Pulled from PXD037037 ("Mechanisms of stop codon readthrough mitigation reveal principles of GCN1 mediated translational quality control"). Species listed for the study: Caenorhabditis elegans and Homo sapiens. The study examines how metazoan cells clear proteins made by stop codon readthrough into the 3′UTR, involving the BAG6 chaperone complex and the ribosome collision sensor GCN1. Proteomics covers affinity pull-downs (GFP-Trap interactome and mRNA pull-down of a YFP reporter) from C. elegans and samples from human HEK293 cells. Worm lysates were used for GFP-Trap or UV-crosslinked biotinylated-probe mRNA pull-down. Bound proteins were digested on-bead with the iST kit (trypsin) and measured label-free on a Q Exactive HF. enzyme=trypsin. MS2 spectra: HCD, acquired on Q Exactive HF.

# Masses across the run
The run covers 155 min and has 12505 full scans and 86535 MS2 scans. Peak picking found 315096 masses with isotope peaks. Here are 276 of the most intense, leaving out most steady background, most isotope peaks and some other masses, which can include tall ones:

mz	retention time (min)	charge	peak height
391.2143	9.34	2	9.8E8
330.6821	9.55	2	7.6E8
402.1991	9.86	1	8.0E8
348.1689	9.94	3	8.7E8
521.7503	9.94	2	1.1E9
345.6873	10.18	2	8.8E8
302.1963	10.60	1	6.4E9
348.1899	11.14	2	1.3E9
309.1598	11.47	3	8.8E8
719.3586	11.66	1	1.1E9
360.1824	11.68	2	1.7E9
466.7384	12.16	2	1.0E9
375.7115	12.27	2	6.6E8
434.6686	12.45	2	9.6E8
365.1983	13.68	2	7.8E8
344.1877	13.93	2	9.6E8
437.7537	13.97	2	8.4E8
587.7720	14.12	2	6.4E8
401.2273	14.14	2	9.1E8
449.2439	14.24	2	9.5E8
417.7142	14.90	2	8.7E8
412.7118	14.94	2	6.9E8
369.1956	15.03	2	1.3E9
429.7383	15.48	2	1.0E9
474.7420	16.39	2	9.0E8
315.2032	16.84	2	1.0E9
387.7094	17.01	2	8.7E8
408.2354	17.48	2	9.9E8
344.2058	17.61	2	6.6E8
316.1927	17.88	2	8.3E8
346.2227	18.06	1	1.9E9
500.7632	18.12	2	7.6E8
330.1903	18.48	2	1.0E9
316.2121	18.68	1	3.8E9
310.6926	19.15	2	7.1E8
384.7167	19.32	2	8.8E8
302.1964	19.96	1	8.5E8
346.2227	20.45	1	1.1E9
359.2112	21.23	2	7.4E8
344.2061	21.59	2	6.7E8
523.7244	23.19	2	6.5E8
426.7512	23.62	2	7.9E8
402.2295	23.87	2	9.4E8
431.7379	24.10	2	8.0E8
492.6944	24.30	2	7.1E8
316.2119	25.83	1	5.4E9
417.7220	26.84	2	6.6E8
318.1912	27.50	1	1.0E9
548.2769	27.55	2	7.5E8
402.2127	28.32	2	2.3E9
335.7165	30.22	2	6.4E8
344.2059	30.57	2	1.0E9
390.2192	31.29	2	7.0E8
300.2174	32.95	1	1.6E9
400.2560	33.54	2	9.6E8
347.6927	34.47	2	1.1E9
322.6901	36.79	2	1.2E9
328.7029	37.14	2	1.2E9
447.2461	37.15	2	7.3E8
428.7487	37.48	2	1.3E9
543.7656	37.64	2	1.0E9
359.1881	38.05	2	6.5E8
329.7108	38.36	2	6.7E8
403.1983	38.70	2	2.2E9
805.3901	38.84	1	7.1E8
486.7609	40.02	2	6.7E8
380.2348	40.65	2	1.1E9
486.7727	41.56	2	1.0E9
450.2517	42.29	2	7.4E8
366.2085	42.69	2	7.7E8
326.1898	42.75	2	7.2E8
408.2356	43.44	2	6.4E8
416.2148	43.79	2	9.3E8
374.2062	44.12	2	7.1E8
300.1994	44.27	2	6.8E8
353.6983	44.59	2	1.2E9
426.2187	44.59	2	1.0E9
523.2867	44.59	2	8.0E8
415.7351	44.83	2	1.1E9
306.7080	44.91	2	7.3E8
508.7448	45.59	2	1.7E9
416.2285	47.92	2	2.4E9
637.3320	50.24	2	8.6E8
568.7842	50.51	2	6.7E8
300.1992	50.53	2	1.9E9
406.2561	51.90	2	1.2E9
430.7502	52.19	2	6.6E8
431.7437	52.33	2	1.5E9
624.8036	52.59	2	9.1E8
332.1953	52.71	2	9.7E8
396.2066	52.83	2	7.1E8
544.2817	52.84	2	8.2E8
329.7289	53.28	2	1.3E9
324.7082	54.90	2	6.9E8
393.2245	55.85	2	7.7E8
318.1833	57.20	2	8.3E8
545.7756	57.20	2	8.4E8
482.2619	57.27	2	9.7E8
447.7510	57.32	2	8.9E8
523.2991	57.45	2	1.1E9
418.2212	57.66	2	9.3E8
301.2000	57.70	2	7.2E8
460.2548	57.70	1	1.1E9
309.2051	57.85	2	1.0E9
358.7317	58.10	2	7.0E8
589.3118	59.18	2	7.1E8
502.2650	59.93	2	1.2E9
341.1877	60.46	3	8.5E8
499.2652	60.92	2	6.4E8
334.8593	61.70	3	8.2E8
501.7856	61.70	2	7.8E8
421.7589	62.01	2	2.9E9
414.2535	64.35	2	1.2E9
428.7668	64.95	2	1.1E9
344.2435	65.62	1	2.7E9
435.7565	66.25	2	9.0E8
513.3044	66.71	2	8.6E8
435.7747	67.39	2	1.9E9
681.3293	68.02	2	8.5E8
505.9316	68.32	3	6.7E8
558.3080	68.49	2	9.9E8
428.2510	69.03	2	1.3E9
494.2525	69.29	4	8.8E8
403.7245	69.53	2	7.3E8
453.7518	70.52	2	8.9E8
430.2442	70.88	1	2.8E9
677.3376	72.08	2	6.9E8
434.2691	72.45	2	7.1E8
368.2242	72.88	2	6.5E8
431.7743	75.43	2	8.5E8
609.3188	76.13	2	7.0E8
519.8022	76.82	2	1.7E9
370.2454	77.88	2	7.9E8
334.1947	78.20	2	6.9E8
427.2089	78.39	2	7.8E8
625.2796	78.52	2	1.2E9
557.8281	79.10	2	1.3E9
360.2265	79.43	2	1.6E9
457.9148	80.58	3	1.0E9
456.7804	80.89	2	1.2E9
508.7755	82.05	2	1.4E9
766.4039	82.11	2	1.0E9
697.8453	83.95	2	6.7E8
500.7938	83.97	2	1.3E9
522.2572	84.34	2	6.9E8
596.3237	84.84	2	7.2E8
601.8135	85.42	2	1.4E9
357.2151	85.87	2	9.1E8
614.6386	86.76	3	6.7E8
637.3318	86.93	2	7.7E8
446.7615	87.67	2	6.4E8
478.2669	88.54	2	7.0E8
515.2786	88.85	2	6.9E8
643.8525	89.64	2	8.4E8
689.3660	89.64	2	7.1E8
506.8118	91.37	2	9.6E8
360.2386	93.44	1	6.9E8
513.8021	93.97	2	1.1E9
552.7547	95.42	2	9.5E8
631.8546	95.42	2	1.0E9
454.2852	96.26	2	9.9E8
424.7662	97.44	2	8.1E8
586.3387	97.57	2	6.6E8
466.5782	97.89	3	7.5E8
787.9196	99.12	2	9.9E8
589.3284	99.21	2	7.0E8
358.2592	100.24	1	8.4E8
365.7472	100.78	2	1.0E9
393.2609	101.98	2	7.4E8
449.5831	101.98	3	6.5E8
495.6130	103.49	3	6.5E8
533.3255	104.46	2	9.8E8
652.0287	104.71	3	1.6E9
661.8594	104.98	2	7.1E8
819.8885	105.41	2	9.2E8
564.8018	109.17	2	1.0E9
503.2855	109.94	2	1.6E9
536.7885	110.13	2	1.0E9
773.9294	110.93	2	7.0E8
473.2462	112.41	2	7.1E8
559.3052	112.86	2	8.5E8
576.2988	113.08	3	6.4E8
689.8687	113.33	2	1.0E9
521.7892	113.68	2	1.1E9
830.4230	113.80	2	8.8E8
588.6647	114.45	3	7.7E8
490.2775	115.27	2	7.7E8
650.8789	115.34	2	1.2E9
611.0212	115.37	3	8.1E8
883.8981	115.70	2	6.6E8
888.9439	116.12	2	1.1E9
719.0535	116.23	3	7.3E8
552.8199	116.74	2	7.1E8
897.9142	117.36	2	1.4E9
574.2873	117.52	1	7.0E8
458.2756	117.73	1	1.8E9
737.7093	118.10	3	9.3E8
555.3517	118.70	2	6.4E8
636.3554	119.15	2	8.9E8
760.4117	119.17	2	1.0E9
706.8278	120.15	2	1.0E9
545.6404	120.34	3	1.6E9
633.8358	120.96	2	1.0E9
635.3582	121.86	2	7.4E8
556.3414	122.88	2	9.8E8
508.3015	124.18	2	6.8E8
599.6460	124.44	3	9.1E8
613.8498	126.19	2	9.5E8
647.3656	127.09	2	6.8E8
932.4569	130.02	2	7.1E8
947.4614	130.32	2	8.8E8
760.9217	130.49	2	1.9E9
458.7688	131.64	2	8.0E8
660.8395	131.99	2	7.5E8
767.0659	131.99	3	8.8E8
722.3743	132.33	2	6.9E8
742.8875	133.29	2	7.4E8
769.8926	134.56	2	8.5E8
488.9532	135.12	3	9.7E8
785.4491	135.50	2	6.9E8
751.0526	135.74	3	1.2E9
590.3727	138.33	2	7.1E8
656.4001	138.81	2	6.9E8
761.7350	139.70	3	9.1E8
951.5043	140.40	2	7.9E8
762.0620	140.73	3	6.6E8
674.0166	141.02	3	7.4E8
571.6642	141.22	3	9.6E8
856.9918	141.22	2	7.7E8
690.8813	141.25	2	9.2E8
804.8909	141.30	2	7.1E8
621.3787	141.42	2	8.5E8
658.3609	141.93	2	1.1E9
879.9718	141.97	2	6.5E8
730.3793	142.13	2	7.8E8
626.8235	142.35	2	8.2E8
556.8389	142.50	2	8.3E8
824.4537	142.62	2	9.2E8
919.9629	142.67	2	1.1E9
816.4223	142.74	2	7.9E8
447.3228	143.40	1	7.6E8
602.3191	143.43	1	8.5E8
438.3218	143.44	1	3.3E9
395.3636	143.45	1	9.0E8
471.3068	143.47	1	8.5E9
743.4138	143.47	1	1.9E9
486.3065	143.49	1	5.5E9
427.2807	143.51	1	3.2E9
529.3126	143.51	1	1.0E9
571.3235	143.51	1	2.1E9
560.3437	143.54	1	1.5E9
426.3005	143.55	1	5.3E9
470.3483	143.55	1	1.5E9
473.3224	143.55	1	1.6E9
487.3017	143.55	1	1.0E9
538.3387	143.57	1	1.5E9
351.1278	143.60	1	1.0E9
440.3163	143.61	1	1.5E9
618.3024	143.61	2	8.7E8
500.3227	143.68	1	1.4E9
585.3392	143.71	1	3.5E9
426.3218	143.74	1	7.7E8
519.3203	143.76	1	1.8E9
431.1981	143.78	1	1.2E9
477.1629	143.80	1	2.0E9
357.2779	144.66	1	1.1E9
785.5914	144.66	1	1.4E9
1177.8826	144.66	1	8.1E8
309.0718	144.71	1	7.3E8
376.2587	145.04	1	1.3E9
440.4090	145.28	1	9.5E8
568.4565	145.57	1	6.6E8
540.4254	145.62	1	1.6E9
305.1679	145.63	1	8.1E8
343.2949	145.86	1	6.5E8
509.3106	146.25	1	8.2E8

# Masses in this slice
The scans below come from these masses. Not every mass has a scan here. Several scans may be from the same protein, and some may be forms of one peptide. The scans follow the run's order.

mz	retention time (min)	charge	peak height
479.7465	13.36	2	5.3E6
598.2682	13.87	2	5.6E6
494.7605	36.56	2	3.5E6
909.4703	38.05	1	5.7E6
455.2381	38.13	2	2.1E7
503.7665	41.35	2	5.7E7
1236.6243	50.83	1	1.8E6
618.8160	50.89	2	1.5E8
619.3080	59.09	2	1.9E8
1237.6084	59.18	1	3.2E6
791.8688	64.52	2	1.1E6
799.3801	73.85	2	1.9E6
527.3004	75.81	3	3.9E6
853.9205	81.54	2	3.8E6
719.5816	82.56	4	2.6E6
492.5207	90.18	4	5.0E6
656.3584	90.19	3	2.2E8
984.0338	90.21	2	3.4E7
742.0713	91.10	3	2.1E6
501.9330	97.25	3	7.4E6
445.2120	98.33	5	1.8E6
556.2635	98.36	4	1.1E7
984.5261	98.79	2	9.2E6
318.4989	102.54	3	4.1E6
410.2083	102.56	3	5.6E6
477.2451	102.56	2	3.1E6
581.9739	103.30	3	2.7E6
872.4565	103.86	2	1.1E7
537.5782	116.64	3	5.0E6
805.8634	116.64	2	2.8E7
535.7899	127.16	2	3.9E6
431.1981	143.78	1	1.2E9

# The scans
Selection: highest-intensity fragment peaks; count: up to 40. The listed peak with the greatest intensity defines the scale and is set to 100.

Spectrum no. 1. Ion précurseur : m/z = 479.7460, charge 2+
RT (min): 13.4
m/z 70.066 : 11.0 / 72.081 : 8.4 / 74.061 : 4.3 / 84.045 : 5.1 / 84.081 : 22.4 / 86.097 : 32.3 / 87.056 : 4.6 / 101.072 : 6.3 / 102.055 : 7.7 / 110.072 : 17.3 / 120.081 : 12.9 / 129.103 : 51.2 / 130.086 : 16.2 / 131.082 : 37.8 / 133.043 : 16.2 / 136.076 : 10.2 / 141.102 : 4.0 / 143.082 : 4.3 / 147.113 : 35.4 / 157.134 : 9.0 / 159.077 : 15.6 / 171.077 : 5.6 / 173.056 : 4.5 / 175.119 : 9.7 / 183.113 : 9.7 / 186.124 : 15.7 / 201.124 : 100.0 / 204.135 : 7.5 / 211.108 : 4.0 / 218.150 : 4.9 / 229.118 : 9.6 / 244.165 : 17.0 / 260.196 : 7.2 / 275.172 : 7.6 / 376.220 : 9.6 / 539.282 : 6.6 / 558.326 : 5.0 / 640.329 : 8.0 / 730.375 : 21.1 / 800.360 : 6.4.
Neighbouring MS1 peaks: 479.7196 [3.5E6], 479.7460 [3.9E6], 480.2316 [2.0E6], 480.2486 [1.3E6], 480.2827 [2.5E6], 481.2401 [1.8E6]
Leading candidate: DIGDEGKPK (70%)
Protein: Protein phosphatase ppm-1.G (ppm-1.G, P49595), if the peptide is right
Annotated peaks:
70.066	P immonium
84.045	E-H2O immonium
84.081	K-NH3 immonium
86.097	L/I immonium
102.055	E immonium
129.103	y1-H2O
130.086	y1-NH3
147.113	y1
173.056	int. GD
186.124	int. GK
201.124	a2
211.108	b2-H2O
229.118	b2
244.165	y2
558.326	y5
730.375	y7
Likely co-fragmented peptide: SAC[Carbamidomethyl]TYTGAK [z=2] - b2 159.077, y2 218.150, y3 275.172, y4 376.220, y5 539.282, y6 640.329, y7 800.360

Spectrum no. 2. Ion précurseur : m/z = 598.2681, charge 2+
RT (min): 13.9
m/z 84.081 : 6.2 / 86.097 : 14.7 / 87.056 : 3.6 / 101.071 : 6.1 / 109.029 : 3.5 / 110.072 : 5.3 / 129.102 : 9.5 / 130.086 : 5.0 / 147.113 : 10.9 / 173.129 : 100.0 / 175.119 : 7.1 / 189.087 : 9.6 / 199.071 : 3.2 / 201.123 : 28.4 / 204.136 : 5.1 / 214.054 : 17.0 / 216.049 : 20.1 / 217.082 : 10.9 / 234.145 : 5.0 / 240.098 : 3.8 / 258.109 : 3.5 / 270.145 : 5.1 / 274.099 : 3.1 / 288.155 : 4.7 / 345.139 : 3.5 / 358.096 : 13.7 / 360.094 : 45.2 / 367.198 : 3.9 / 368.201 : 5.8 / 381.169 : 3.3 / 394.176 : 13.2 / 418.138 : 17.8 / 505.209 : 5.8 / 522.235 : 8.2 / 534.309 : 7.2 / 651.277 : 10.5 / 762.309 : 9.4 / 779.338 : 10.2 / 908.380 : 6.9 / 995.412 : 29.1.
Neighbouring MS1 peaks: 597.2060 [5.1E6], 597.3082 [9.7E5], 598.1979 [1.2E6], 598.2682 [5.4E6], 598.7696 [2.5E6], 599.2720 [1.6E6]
Leading candidate: SLSEQEQC[Carbamidomethyl]SK (99%)
Protein: Nose resistant-to-fluoxetine protein N-terminal domain-containing protein (ndg-4, G5EF61)
Annotated peaks:
84.081	K-NH3 immonium
86.097	L/I immonium
101.071	Q immonium
129.102	y1-H2O
130.086	y1-NH3
147.113	y1
173.129	a2
189.087	int. SE-CO
199.071	int. SE-H2O
201.123	b2
217.082	int. SE
234.145	y2
240.098	int. EQ-H2O
258.109	int. EQ
270.145	b3-H2O
288.155	b3
345.139	int. SEQ
381.169	y6-H2O^2
394.176	y3
418.138	int. EQC[Carbamidomethyl]
505.209	y4-NH3
522.235	y4
651.277	y5
762.309	y6-NH3
779.338	y6
908.380	y7
995.412	y8

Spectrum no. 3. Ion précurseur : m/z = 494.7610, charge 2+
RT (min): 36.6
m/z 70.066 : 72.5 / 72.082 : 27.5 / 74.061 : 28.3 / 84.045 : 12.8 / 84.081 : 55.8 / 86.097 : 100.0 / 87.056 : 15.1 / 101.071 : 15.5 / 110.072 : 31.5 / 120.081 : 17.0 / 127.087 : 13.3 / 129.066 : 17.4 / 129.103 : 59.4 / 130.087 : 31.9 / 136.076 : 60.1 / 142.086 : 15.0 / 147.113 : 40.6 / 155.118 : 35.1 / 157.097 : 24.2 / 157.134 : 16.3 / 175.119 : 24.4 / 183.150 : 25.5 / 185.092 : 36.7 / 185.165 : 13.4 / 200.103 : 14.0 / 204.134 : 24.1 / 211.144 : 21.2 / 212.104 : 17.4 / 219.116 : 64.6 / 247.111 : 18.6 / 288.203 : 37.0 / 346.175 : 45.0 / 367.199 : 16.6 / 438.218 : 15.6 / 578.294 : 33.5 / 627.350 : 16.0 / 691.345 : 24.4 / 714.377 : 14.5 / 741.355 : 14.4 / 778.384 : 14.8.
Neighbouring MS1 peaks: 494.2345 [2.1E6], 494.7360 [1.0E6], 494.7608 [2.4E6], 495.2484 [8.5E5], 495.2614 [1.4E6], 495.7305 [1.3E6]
Leading candidate: LPSPTGAAM[Oxidation]K (90%)
Protein: Lysophospholipid acyltransferase (mboa-3, G5EC53)
Annotated peaks:
70.066	P immonium
74.061	T immonium
84.081	K-NH3 immonium
86.097	L/I immonium
129.103	y1-H2O
130.087	y1-NH3
147.113	y1
183.150	a2
200.103	int. GAA
211.144	b2
346.175	y7^2
438.218	y9^2
627.350	y7-CH4SO
691.345	y7
714.377	y8-CH4SO
778.384	y8

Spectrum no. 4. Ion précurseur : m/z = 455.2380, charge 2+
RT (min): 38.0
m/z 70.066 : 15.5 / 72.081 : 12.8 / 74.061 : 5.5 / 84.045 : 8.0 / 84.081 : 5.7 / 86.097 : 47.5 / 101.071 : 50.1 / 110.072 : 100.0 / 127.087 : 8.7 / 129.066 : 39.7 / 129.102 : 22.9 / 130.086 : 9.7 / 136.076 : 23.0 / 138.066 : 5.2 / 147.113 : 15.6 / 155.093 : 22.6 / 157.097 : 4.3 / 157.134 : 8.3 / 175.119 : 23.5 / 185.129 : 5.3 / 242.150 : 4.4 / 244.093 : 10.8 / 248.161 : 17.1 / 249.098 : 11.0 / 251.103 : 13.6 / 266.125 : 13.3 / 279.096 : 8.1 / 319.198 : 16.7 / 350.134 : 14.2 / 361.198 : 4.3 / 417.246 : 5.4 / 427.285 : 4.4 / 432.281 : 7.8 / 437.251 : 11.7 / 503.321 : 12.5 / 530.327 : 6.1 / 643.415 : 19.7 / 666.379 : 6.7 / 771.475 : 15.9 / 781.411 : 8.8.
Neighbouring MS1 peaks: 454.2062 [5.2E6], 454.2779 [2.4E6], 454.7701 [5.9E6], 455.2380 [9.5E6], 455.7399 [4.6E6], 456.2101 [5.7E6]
Leading candidate: GADYALATK (99%)
Protein: Probable voltage-dependent anion-selective channel (vdac-1, Q21752)
Annotated peaks:
74.061	T immonium
84.081	K-NH3 immonium
86.097	L/I immonium
101.071	a2
129.066	b2
129.102	y1-H2O
130.086	y1-NH3
136.076	Y immonium
147.113	y1
157.134	int. AL-CO
185.129	int. AL
244.093	b3
248.161	y2
251.103	int. DY-CO
279.096	int. DY
319.198	y3
350.134	int. ADY
432.281	y4
503.321	y5
666.379	y6
781.411	y7

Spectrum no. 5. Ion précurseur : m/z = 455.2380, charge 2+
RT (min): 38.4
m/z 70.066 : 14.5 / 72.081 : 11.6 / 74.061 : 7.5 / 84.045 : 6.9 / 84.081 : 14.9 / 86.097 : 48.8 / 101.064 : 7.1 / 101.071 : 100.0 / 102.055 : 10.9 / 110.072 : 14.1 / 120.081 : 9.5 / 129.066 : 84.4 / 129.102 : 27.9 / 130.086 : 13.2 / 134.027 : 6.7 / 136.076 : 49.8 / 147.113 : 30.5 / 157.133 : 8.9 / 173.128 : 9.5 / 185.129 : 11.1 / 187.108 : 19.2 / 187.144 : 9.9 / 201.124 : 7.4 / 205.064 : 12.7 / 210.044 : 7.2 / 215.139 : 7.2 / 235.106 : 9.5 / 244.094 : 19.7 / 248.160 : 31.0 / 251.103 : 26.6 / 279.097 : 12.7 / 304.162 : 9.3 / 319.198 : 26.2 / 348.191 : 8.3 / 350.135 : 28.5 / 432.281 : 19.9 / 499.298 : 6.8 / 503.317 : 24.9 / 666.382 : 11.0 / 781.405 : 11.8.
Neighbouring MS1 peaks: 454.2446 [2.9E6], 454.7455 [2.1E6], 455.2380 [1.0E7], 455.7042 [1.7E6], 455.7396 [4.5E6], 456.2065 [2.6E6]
Same precursor as scan 4 and at about the same time. Recurring here: that scan's b3, y1, y2, y3, y4, y5, y6 and y7.
Leading candidate: GADYALATK (99%)
Protein: Probable voltage-dependent anion-selective channel (vdac-1, Q21752)
Annotated peaks:
74.061	T immonium
84.081	K-NH3 immonium
86.097	L/I immonium
101.071	a2
129.066	b2
129.102	y1-H2O
130.086	y1-NH3
136.076	Y immonium
147.113	y1
157.133	int. AL-CO
185.129	int. AL
235.106	int. YA
244.094	b3
248.160	y2
251.103	int. DY-CO
279.097	int. DY
319.198	y3
348.191	int. YAL
350.135	int. ADY
432.281	y4
503.317	y5
666.382	y6
781.405	y7

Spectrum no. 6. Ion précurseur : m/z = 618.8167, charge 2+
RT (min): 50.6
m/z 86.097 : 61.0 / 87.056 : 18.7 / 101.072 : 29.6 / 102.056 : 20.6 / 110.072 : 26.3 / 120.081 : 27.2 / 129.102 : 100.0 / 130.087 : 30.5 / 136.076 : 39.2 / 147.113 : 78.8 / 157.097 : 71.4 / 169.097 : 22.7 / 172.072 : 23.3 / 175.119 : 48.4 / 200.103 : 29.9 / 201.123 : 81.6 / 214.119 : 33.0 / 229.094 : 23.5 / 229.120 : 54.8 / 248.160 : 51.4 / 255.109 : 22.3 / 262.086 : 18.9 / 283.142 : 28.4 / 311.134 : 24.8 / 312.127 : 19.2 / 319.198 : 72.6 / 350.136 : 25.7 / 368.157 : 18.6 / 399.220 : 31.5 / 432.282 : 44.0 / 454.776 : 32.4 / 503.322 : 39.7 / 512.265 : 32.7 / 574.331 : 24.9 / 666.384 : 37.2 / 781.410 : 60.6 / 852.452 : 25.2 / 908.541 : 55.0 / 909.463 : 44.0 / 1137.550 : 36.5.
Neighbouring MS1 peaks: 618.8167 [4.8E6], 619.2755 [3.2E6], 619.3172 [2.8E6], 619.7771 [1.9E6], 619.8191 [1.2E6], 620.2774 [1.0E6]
Compared with scan 4, this peptide measures about 327.16 Da heavier. Shared peaks include that scan's y1, y2, y3, y4, y5, y6 and y7.
Leading candidate: VGGNGADYALATK (99%)
Protein: Probable voltage-dependent anion-selective channel (vdac-1, Q21752)
Annotated peaks:
86.097	L/I immonium
87.056	N immonium
129.102	a2
130.087	y1-NH3
136.076	Y immonium
147.113	y1
157.097	b2
172.072	int. GN
214.119	b3
229.094	int. GGN
248.160	y2
311.134	b4-NH3
319.198	y3
350.136	int. ADY
368.157	b5-NH3
432.282	y4
503.322	y5
512.265	y10^2
666.384	y6
781.410	y7
852.452	y8
909.463	y9
1137.550	y12

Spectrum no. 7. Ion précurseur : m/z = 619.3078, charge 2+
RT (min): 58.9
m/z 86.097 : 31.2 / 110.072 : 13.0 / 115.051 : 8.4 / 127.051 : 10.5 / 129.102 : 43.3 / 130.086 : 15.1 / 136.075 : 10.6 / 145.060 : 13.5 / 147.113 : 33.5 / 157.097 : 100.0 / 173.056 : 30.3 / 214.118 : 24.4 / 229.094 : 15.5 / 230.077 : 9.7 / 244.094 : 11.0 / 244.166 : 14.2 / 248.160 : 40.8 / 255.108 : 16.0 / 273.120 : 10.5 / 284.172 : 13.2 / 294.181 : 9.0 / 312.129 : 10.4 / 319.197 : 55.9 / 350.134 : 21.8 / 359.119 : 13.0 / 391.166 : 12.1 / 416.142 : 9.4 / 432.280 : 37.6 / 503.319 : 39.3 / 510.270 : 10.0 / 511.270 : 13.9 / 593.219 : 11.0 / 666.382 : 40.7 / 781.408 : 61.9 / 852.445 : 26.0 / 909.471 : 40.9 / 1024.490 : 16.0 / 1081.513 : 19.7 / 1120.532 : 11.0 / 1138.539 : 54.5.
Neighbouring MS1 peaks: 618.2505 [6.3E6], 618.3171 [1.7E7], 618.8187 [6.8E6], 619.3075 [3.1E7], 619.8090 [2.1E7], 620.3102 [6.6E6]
Compared with scan 6, the neutral mass is about 0.98 Da heavier. Recurring here: that scan's y2, y3, y4, y5, y6, y7, y8 and y9. Moved by the same mass: scan 6's y12 to 1138.539.
Leading candidate: VGGN[Deamidated]GADYALATK (99%)
Protein: Probable voltage-dependent anion-selective channel (vdac-1, Q21752)
Annotated peaks:
86.097	L/I immonium
115.051	int. GG
129.102	a2
130.086	y1-NH3
136.075	Y immonium
145.060	int. GN[Deamidated]-CO
147.113	y1
157.097	b2
173.056	int. GN[Deamidated]
214.118	b3
230.077	int. GGN[Deamidated]
244.094	int. N[Deamidated]GA
248.160	y2
319.197	y3
350.134	int. ADY
359.119	int. N[Deamidated]GAD
432.280	y4
503.319	y5
666.382	y6
781.408	y7
852.445	y8
909.471	y9
1024.490	y10
1081.513	y11
1120.532	y12-H2O
1138.539	y12

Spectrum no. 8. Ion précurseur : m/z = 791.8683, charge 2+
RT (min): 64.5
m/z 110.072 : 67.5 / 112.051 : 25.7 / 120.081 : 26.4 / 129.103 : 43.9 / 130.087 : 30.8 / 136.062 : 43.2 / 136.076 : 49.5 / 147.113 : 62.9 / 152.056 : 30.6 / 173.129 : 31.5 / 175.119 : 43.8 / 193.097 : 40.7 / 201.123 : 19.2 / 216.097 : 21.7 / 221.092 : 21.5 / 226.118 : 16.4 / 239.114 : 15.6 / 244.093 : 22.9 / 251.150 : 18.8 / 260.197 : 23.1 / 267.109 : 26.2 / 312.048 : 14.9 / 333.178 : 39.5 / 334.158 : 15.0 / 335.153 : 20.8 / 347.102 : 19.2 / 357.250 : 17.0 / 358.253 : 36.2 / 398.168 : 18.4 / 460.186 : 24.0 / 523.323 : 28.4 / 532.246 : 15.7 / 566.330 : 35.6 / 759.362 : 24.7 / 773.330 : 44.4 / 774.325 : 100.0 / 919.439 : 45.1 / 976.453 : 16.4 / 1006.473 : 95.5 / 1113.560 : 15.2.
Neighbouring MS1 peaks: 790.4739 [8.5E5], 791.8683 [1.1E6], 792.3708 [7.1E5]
Leading candidate: GYENLSGASQAAVC[Carbamidomethyl]R (90%)
Protein: Small RNA 2'-O-methyltransferase (henn-1, P34283)
Annotated peaks:
136.076	Y immonium
175.119	y1
193.097	a2
216.097	int. SGA
221.092	b2
919.439	y9
1006.473	y10

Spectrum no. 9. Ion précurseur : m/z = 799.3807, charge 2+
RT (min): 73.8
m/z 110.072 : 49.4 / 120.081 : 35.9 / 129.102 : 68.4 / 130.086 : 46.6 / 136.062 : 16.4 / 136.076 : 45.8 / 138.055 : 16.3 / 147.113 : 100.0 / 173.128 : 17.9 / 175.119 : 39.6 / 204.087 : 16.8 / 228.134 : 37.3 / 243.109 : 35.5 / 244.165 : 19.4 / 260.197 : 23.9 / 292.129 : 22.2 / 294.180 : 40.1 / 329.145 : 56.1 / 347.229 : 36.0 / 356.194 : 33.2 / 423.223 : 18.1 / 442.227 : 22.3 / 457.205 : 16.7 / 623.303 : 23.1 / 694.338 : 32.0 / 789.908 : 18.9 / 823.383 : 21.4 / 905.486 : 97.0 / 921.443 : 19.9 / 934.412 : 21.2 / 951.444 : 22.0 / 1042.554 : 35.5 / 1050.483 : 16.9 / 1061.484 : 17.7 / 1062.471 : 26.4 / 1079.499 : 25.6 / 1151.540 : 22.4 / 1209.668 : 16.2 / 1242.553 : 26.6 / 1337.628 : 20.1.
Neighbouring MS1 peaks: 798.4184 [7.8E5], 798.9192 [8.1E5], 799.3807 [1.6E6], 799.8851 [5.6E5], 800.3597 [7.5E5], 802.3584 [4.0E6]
Leading candidate: INQYQQEAAEEFK (99%)
Protein: TOG domain-containing protein (CELE_F54A3.2, Q9N4J7)
Annotated peaks:
120.081	F immonium
129.102	y1-H2O
130.086	y1-NH3
136.076	Y immonium
147.113	y1
228.134	b2
243.109	int. NQ
292.129	int. QY
294.180	y2
329.145	int. QEA
356.194	b3
423.223	y3
457.205	int. QQEA
623.303	y5
694.338	y6
823.383	y7
934.412	y8-NH3
951.444	y8
1061.484	y9-H2O
1062.471	y9-NH3
1079.499	y9
1242.553	y10

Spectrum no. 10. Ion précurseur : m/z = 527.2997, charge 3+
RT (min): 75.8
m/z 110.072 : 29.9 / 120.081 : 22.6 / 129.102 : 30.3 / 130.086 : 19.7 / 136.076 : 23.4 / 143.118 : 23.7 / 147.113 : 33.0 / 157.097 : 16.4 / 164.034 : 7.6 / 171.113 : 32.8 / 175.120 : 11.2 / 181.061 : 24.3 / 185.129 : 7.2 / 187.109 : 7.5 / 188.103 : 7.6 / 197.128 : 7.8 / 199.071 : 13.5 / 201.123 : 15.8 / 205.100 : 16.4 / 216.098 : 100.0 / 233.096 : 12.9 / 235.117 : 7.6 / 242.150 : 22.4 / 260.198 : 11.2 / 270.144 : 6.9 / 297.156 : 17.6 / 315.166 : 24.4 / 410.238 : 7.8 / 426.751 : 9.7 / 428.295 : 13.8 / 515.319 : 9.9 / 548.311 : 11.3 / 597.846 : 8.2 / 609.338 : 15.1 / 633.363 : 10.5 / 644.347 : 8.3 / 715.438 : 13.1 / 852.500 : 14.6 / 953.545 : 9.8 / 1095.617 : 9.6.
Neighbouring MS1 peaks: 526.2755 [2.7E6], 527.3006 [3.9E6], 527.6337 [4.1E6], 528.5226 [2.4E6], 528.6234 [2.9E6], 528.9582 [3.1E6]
Leading candidate: SQVAVAATHSLSPALK (99%)
Protein: Probable voltage-dependent anion-selective channel (vdac-1, Q21752)
Annotated peaks:
110.072	H immonium
129.102	y1-H2O
130.086	y1-NH3
143.118	int. VA-CO
147.113	y1
171.113	int. VA
185.129	int. AL
188.103	a2
199.071	b2-NH3
201.123	int. SL
216.098	b2
242.150	int. AVA
260.198	y2
297.156	b3-H2O
315.166	b3
426.751	y8^2
515.319	y5
548.311	y11^2
597.846	y12^2
609.338	b7-H2O
633.363	y13^2
715.438	y7
852.500	y8
953.545	y9
1095.617	y11

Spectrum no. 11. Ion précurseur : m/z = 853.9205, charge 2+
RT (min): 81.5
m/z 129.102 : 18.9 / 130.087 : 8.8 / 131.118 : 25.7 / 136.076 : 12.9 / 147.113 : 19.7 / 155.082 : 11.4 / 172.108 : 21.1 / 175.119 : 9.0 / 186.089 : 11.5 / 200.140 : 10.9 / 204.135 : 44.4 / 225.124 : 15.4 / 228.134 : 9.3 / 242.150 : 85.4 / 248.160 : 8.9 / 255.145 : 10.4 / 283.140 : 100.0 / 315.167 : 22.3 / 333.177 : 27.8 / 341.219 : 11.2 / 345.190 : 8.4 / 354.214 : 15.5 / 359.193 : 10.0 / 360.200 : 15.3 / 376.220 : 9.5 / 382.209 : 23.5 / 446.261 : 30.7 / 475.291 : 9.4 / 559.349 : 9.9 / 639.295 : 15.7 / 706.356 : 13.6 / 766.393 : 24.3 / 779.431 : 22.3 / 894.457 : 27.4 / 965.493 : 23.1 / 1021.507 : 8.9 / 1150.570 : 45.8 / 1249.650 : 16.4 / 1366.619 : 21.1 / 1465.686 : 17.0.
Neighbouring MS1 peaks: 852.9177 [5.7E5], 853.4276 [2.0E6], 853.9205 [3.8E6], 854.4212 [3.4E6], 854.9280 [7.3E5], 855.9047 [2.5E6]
Leading candidate: IQVSEEDSLC[Carbamidomethyl]AVQTK (99%)
Protein: Ig-like domain-containing protein (mrps-27, G5ECC9)
Annotated peaks:
129.102	y1-H2O
130.087	y1-NH3
147.113	y1
225.124	b2-NH3
242.150	b2
248.160	y2
315.167	int. QVS
341.219	b3
359.193	y3-NH3
376.220	y3
475.291	y4
706.356	y6
1021.507	y9
1366.619	y12
1465.686	y13

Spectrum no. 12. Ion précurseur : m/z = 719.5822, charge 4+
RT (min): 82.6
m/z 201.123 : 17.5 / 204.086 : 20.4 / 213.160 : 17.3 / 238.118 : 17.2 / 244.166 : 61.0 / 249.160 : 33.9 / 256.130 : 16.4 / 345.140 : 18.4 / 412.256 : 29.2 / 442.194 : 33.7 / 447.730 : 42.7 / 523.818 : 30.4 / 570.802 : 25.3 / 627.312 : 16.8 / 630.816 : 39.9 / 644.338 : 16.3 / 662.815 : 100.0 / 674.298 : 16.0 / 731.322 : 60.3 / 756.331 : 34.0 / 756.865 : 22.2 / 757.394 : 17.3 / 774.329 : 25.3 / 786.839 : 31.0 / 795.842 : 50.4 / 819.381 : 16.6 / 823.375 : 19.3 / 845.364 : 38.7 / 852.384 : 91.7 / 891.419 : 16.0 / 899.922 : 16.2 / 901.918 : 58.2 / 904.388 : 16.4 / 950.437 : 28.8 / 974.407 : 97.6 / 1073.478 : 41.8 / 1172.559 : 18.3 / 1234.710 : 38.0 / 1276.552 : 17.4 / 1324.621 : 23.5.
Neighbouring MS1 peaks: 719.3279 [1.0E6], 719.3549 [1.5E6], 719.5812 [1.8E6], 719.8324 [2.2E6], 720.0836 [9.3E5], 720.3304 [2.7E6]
Leading candidate: KENEDASAEVVIENAEDKEEEEGSPK (90%)
Protein: Protein phosphatase ppm-1.G (ppm-1.G, P49595)
Annotated peaks:
213.160	int. VI
244.166	y2
345.140	int. DASA
674.298	y12^2
731.322	y13^2
774.329	b7
786.839	y14-H2O^2
795.842	y14^2
845.364	b8
852.384	y15^2
901.918	y16^2
904.388	y8
974.407	b9
1073.478	b10
1276.552	y11

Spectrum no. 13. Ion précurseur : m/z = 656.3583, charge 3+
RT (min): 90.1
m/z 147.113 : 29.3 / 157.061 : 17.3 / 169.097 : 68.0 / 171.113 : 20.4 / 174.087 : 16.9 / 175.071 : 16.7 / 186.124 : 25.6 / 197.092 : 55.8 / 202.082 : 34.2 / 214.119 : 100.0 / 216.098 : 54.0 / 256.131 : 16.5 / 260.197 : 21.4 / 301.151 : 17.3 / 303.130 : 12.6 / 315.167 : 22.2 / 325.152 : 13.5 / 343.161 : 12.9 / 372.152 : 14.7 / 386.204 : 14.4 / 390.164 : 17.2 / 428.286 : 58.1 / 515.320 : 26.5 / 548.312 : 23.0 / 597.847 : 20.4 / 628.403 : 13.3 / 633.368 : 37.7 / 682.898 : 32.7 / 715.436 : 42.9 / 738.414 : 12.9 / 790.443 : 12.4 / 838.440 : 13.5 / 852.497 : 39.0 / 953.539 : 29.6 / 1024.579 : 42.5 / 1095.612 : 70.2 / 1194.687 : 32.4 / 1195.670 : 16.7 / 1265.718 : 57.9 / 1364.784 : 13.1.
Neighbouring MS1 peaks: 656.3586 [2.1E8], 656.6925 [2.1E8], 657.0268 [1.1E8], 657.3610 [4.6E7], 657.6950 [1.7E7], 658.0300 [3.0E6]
Relative to scan 10, the neutral mass is about 387.18 Da heavier. Recurring here: scan 10's y5, y7, y8, y9, y11, y11^2, y12^2 and y13^2.
Leading candidate: VNSSSQVAVAATHSLSPALK (99%)
Protein: Probable voltage-dependent anion-selective channel (vdac-1, Q21752)
Annotated peaks:
147.113	y1
157.061	int. SS-H2O
169.097	int. PA
171.113	int. VA
174.087	int. NS-CO
175.071	int. SS
186.124	a2
197.092	b2-NH3
202.082	int. NS
214.119	b2
216.098	int. SQ
256.131	int. SPA
260.197	y2
301.151	b3
303.130	int. SSQ
315.167	int. SQV
386.204	int. SQVA
390.164	int. SSSQ
428.286	y4
515.320	y5
548.312	y11^2
597.847	y12^2
628.403	y6
633.368	y13^2
682.898	y14^2
715.436	y7
738.414	y15-NH3^2
790.443	y16^2
852.497	y8
953.539	y9
1024.579	y10
1095.612	y11
1194.687	y12
1265.718	y13
1364.784	y14

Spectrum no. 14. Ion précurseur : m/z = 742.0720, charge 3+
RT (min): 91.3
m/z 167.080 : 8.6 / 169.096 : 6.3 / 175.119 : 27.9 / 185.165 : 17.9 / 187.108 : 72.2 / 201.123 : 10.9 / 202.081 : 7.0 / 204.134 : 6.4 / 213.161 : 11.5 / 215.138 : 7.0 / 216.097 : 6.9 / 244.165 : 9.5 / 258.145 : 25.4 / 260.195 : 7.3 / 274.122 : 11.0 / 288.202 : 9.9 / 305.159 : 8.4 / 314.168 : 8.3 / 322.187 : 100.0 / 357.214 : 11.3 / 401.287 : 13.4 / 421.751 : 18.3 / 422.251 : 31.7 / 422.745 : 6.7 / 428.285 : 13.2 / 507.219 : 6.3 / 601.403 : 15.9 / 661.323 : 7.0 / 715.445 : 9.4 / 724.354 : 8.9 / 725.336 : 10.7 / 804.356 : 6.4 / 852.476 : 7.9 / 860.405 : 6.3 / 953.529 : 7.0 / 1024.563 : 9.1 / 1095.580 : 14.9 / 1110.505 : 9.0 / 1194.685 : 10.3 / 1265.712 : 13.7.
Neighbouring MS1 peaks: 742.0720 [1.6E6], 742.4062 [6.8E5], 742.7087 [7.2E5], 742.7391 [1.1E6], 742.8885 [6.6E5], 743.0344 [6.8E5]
Leading candidate: AK[Carboxymethyl]VNSSSQVAVAATHSLSPALK (40%)
Protein: Probable voltage-dependent anion-selective channel (vdac-1, Q21752), if the peptide is right
Annotated peaks:
258.145	b2
260.195	y2
357.214	b3
428.285	y4
715.445	y7
852.476	y8
860.405	b8
953.529	y9
1024.563	y10
1194.685	y12
1265.712	y13

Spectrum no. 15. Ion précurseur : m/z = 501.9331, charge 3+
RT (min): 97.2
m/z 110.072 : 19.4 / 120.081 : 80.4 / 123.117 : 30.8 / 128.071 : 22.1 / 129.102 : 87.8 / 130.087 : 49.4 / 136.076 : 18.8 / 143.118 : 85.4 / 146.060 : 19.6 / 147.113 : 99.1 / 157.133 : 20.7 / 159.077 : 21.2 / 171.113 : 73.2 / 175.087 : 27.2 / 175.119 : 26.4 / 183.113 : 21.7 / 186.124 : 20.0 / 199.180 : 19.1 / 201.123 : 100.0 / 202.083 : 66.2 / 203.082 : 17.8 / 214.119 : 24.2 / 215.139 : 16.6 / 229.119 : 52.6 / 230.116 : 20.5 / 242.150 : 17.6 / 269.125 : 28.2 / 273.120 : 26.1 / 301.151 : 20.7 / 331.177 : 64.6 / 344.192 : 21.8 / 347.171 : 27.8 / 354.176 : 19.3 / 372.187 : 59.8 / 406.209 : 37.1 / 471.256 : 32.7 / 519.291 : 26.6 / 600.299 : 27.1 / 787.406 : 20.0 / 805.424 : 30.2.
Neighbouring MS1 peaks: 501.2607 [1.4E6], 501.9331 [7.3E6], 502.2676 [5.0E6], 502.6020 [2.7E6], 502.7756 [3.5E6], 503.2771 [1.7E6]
Leading candidate: VASNVEVGTQLGW[Oxidation]K (75%)
Protein: Probable voltage-dependent anion-selective channel (vdac-1, Q21752), if the peptide is right
Annotated peaks:
129.102	y1-H2O
130.087	y1-NH3
143.118	a2
147.113	y1
171.113	b2
273.120	int. ASN
301.151	int. SNV
331.177	y2-H2O
344.192	a4
354.176	b4-H2O
372.187	b4
406.209	y3
471.256	b5
519.291	y4
600.299	b6
787.406	y7-H2O
805.424	y7

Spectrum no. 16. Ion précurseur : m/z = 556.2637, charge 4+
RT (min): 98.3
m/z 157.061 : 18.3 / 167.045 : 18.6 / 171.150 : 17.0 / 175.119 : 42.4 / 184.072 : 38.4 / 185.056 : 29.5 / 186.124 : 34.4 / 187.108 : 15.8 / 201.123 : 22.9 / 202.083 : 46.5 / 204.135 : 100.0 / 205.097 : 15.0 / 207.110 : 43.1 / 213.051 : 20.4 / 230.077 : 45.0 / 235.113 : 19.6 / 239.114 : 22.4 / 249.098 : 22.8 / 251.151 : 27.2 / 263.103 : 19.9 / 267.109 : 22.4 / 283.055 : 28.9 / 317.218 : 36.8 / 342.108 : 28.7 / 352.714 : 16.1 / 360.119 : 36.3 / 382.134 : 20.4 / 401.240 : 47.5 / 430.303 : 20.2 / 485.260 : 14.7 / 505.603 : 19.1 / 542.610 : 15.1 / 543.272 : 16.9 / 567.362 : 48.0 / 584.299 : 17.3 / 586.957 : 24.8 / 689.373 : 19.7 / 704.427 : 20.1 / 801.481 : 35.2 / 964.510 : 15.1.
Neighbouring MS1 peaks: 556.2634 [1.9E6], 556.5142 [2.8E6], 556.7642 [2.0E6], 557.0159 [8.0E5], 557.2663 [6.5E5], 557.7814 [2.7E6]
Leading candidate: NDSFDEHFDLSNPHHLIGK (99%)
Protein: Ig-like domain-containing protein (mrps-27, G5ECC9)
Annotated peaks:
186.124	y2-H2O
187.108	y2-NH3
201.123	int. LS
202.083	a2
204.135	y2
213.051	b2-NH3
230.077	b2
239.114	int. EH-CO
249.098	int. EH-H2O
251.151	int. HL
263.103	int. FD
267.109	int. EH
317.218	y3
352.714	y6^2
382.134	int. DEH
401.240	y7^2
430.303	y4
485.260	int. PHHL
505.603	y13^3
567.362	y5
586.957	y15^3
689.373	y12^2
704.427	y6
801.481	y7

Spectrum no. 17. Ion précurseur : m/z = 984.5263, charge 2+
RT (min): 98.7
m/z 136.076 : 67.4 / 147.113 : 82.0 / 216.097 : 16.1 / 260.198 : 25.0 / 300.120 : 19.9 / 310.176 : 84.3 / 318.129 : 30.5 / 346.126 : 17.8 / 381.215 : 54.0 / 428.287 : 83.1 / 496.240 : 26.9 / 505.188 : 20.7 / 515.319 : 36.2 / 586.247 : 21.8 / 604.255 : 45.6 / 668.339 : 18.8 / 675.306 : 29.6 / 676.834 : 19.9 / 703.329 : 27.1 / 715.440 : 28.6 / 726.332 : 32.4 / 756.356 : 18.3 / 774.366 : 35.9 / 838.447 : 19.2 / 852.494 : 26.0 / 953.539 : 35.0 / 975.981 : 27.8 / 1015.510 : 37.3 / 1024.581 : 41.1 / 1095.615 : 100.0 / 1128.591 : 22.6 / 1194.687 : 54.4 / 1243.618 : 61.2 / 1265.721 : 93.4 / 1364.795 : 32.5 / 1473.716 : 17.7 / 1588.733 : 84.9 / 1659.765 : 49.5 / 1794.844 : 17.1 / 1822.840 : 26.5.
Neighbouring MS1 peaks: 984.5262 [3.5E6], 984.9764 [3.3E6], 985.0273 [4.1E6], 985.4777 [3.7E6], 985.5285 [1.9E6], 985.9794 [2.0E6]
Against scan 13, this peptide measures about 0.98 Da heavier. Recurring here: scan 13's y7, y8, y9, y10, y11, y12, y13 and y14.
Leading candidate: VN[Deamidated]SSSQVAVAATHSLSPALK (80%); VNSSSQ[Deamidated]VAVAATHSLSPALK (15%)
Too few site-determining ions to place the modification firmly.
Protein: Probable voltage-dependent anion-selective channel (vdac-1, Q21752)
Annotated peaks, assuming the first:
147.113	y1
216.097	int. SQ
260.198	y2
428.287	y4
515.319	y5
586.247	b6-H2O
604.255	b6
703.329	b7
715.440	y7
756.356	b8-H2O
774.366	b8
852.494	y8
953.539	y9
1015.510	b11
1024.581	y10
1095.615	y11
1194.687	y12
1265.721	y13
1364.795	y14

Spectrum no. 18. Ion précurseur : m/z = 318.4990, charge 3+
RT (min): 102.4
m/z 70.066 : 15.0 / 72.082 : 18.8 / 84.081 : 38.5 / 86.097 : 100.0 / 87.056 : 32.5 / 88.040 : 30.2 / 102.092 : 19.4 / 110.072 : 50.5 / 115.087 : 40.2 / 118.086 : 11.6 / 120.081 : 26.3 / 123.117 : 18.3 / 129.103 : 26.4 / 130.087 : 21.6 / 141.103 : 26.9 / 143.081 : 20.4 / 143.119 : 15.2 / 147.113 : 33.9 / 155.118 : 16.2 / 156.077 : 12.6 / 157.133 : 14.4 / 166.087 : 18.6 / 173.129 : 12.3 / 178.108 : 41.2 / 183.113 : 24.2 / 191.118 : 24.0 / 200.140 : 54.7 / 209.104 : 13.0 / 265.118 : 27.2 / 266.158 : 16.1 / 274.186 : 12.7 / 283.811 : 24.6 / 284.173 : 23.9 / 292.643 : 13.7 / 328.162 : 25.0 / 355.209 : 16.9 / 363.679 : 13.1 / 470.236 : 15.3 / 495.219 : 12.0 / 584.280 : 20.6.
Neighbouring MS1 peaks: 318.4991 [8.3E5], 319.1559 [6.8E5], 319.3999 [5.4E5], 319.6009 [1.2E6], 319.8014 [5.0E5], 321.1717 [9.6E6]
Leading candidate: NLAANDAHK (99%)
Protein: Probable voltage-dependent anion-selective channel (vdac-1, Q21752)
Annotated peaks:
84.081	K-NH3 immonium
86.097	L/I immonium
87.056	a1
88.040	D immonium
110.072	H immonium
115.087	int. AA-CO
129.103	y1-H2O
130.087	y1-NH3
143.081	int. AA
147.113	y1
178.108	y3^2
200.140	a2
209.104	int. AH
284.173	y2
292.643	y5^2
328.162	y6^2
355.209	y3
363.679	y7^2
470.236	y4
584.280	y5

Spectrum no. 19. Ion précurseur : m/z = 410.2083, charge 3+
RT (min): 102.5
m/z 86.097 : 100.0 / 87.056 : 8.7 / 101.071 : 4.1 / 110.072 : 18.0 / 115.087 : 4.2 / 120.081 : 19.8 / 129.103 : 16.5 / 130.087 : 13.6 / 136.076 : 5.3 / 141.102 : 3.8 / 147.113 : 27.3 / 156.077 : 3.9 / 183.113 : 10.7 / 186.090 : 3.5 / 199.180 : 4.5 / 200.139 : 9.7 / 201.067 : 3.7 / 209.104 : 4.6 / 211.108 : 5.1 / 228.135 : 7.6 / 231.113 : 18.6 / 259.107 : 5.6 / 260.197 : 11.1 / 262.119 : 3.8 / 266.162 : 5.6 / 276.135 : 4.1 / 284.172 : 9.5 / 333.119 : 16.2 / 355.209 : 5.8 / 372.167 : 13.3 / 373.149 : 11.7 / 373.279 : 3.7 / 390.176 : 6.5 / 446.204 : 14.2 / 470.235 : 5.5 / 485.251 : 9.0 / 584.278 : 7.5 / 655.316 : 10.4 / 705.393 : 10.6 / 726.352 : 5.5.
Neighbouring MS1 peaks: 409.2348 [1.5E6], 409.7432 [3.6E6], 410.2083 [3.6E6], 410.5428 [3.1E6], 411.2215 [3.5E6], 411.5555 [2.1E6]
Relative to scan 18, the neutral mass is about 275.13 Da heavier. The two peak together, so the shorter may have broken off the longer in the ion source. Shared peaks include scan 18's y1, y2, y3, y4 and y5.
Leading candidate: QFNLAANDAHK (99%)
Protein: Probable voltage-dependent anion-selective channel (vdac-1, Q21752)
Annotated peaks:
86.097	L/I immonium
87.056	N immonium
101.071	a1
110.072	H immonium
120.081	F immonium
129.103	y1-H2O
130.087	y1-NH3
147.113	y1
200.139	int. NL-CO
209.104	int. AH
228.135	int. NL
259.107	b2-NH3
262.119	int. FN
266.162	y2-H2O
276.135	b2
284.172	y2
355.209	y3
372.167	b3-H2O
373.149	b3-NH3
390.176	b3
470.235	y4
485.251	b4-H2O
584.278	y5
655.316	y6
726.352	y7

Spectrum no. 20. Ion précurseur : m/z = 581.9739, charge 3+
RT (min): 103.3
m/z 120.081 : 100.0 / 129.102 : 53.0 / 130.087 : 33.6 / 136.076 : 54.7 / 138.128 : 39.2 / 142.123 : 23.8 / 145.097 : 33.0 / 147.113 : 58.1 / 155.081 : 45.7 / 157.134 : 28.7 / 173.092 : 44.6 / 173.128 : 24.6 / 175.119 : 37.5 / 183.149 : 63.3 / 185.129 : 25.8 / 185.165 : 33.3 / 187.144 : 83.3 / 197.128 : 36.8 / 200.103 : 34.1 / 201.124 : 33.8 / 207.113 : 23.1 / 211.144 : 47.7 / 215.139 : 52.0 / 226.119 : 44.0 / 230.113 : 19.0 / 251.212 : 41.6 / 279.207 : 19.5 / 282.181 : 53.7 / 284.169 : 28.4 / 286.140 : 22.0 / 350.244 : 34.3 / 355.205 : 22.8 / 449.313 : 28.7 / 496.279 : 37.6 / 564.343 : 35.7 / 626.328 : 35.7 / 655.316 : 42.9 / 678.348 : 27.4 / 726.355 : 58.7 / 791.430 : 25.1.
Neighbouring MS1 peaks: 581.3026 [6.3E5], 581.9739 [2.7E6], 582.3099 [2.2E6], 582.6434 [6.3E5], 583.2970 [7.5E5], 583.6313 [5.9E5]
Relative to scan 19, the neutral mass is about 515.30 Da heavier. Recurring here: that scan's y1, y2, y3, y6 and y7. Moved by the same mass: that scan's b2 to 791.430 (b7 here).
Leading candidate: LTLSTQFNLAANDAHK (90%)
Protein: Probable voltage-dependent anion-selective channel (vdac-1, Q21752)
Annotated peaks:
120.081	F immonium
129.102	y1-H2O
130.087	y1-NH3
147.113	y1
187.144	a2
197.128	b2-H2O
215.139	b2
284.169	y2
355.205	y3
655.316	y6
726.355	y7
791.430	b7

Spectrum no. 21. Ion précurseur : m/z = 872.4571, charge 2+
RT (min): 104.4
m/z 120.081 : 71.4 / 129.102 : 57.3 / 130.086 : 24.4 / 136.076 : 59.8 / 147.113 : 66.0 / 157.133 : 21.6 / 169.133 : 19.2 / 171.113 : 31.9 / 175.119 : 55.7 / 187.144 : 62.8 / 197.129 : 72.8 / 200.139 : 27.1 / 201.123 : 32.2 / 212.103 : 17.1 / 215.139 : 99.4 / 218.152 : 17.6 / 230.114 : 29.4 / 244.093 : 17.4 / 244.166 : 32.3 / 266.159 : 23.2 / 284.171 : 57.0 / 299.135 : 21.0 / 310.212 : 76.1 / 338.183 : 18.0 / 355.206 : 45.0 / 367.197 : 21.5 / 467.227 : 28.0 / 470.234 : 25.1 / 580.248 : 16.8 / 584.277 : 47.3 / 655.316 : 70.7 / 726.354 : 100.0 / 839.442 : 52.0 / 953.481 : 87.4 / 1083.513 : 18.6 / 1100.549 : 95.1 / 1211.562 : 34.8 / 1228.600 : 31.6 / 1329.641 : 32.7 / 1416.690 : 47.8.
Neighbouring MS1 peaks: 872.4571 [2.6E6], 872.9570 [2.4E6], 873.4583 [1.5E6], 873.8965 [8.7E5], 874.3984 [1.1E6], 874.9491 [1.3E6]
The same neutral mass as scan 20, at another charge. Shared peaks include that scan's b2, y1, y2, y3, y6 and y7.
Leading candidate: LTLSTQFNLAANDAHK (99%)
Protein: Probable voltage-dependent anion-selective channel (vdac-1, Q21752)
Annotated peaks:
120.081	F immonium
129.102	y1-H2O
130.086	y1-NH3
147.113	y1
187.144	a2
197.129	b2-H2O
201.123	int. LS
212.103	int. TQ-H2O
215.139	b2
230.114	int. TQ
266.159	y2-H2O
284.171	y2
310.212	b3-H2O
338.183	y3-NH3
355.206	y3
470.234	y4
584.277	y5
655.316	y6
726.354	y7
839.442	y8
953.481	y9
1083.513	y10-NH3
1100.549	y10
1211.562	y11-NH3
1228.600	y11
1329.641	y12
1416.690	y13

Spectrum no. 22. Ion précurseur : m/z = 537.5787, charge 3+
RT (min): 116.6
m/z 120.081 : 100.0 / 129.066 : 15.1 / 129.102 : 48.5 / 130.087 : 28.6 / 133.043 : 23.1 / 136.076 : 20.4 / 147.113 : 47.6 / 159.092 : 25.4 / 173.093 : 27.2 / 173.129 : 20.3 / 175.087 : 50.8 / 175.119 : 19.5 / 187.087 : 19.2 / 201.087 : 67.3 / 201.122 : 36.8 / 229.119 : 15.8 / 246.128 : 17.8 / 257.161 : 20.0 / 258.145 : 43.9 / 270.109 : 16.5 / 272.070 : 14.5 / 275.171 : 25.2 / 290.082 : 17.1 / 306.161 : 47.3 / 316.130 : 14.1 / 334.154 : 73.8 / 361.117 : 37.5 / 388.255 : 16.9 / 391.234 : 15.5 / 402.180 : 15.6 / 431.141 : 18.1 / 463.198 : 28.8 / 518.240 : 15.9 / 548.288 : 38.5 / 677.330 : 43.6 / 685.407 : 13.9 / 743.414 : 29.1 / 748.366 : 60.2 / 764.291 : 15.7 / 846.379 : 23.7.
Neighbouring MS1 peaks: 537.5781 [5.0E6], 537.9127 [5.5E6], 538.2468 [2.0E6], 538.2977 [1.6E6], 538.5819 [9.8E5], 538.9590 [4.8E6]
Leading candidate: FWEADDVAEC[Carbamidomethyl]LQK (99%)
Protein: Protein phosphatase ppm-1.G (ppm-1.G, P49595)
Annotated peaks:
120.081	F immonium
129.102	y1-H2O
130.087	y1-NH3
133.043	C(cam) immonium
147.113	y1
159.092	W immonium
173.093	int. EA-CO
201.087	int. EA
257.161	y2-H2O
258.145	y2-NH3
272.070	int. EC[Carbamidomethyl]-H2O
275.171	y2
290.082	int. EC[Carbamidomethyl]
306.161	a2
316.130	int. WE
334.154	b2
361.117	int. AEC[Carbamidomethyl]
388.255	y3
402.180	int. C[Carbamidomethyl]LQ
431.141	int. EADD
463.198	b3
548.288	y4
677.330	y5
748.366	y6
764.291	b6

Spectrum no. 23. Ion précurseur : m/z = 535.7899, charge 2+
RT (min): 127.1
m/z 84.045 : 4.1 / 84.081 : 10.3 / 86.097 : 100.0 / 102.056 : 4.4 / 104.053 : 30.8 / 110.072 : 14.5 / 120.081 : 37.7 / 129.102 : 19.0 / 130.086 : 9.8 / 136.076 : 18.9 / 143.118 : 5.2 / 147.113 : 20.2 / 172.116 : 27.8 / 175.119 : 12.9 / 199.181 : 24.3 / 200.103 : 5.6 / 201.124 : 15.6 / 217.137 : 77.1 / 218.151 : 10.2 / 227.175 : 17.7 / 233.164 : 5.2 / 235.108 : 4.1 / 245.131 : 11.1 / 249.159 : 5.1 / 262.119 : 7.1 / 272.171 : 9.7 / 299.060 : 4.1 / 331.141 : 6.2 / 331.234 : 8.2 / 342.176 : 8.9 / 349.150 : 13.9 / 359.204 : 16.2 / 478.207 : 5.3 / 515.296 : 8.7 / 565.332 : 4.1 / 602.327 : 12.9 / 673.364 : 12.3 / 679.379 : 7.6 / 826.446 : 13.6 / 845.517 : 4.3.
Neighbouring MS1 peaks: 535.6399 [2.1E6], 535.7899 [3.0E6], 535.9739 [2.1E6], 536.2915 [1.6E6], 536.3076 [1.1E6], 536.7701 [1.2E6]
Leading candidate: MLFNSFIAK (99%)
Protein: AB hydrolase-1 domain-containing protein (abhd-3.1, Q9U1Z6)
Annotated peaks:
84.081	K-NH3 immonium
86.097	L/I immonium
104.053	M immonium
120.081	F immonium
129.102	y1-H2O
130.086	y1-NH3
147.113	y1
201.124	y2-NH3
217.137	a2
218.151	y2
235.108	int. SF
245.131	b2
262.119	int. FN
331.141	int. FNS-H2O
331.234	y3
349.150	int. FNS
565.332	y5
679.379	y6
826.446	y7

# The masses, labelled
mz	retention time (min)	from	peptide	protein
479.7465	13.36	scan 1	DIGDEGKPK (uncertain)	ppm-1.G, if the peptide is right
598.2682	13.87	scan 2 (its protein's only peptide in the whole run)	SLSEQEQC[Carbamidomethyl]SK	ndg-4 (rests on one peptide)
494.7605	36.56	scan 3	LPSPTGAAM[Oxidation]K	mboa-3
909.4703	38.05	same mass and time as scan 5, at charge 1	GADYALATK	vdac-1
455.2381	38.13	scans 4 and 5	GADYALATK	vdac-1
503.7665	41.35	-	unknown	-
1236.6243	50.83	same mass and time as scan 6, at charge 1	VGGNGADYALATK	vdac-1
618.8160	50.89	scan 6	VGGNGADYALATK	vdac-1
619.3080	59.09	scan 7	VGGN[Deamidated]GADYALATK	vdac-1
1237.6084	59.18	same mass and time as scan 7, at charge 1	VGGN[Deamidated]GADYALATK	vdac-1
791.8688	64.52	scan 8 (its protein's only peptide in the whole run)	GYENLSGASQAAVC[Carbamidomethyl]R	henn-1 (rests on one peptide)
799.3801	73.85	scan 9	INQYQQEAAEEFK	TOG domain-containing protein (Q9N4J7)
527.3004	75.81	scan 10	SQVAVAATHSLSPALK	vdac-1
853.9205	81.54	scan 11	IQVSEEDSLC[Carbamidomethyl]AVQTK	mrps-27
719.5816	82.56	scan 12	KENEDASAEVVIENAEDKEEEEGSPK	ppm-1.G
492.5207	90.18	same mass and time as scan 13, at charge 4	VNSSSQVAVAATHSLSPALK	vdac-1
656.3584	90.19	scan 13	VNSSSQVAVAATHSLSPALK	vdac-1
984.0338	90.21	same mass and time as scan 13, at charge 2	VNSSSQVAVAATHSLSPALK	vdac-1
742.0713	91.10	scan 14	AK[Carboxymethyl]VNSSSQVAVAATHSLSPALK (only a guess)	vdac-1, if the peptide is right
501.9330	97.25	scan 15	VASNVEVGTQLGW[Oxidation]K (uncertain)	vdac-1, if the peptide is right
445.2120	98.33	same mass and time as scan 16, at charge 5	NDSFDEHFDLSNPHHLIGK	mrps-27
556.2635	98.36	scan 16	NDSFDEHFDLSNPHHLIGK	mrps-27
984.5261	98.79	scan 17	VN[Deamidated]SSSQVAVAATHSLSPALK (site uncertain)	vdac-1
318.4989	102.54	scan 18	NLAANDAHK	vdac-1
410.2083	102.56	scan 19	QFNLAANDAHK	vdac-1
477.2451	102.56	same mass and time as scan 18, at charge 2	NLAANDAHK	vdac-1
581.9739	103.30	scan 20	LTLSTQFNLAANDAHK	vdac-1
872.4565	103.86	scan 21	LTLSTQFNLAANDAHK	vdac-1
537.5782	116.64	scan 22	FWEADDVAEC[Carbamidomethyl]LQK	ppm-1.G
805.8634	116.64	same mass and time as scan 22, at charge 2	FWEADDVAEC[Carbamidomethyl]LQK	ppm-1.G
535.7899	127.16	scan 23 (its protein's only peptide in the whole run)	MLFNSFIAK	abhd-3.1 (rests on one peptide)
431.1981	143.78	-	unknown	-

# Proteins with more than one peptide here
- Scans 4, 5, 6, 7, 10, 13, 17, 18, 19, 20 and 21: 7 peptides of Probable voltage-dependent anion-selective channel (vdac-1, Q21752). These scans cover residues 212-224 and 237-272 of its 283 residues. Scans 14 and 15 may belong here too.
- Scans 11 and 16: 2 peptides of Ig-like domain-containing protein (mrps-27, G5ECC9). These scans cover residues 225-243 and 333-347 of its 424 residues.
- Scans 12 and 22: 2 peptides of Protein phosphatase ppm-1.G (ppm-1.G, P49595). These scans cover residues 81-93 and 196-221 of its 491 residues. Scan 1 may belong here too.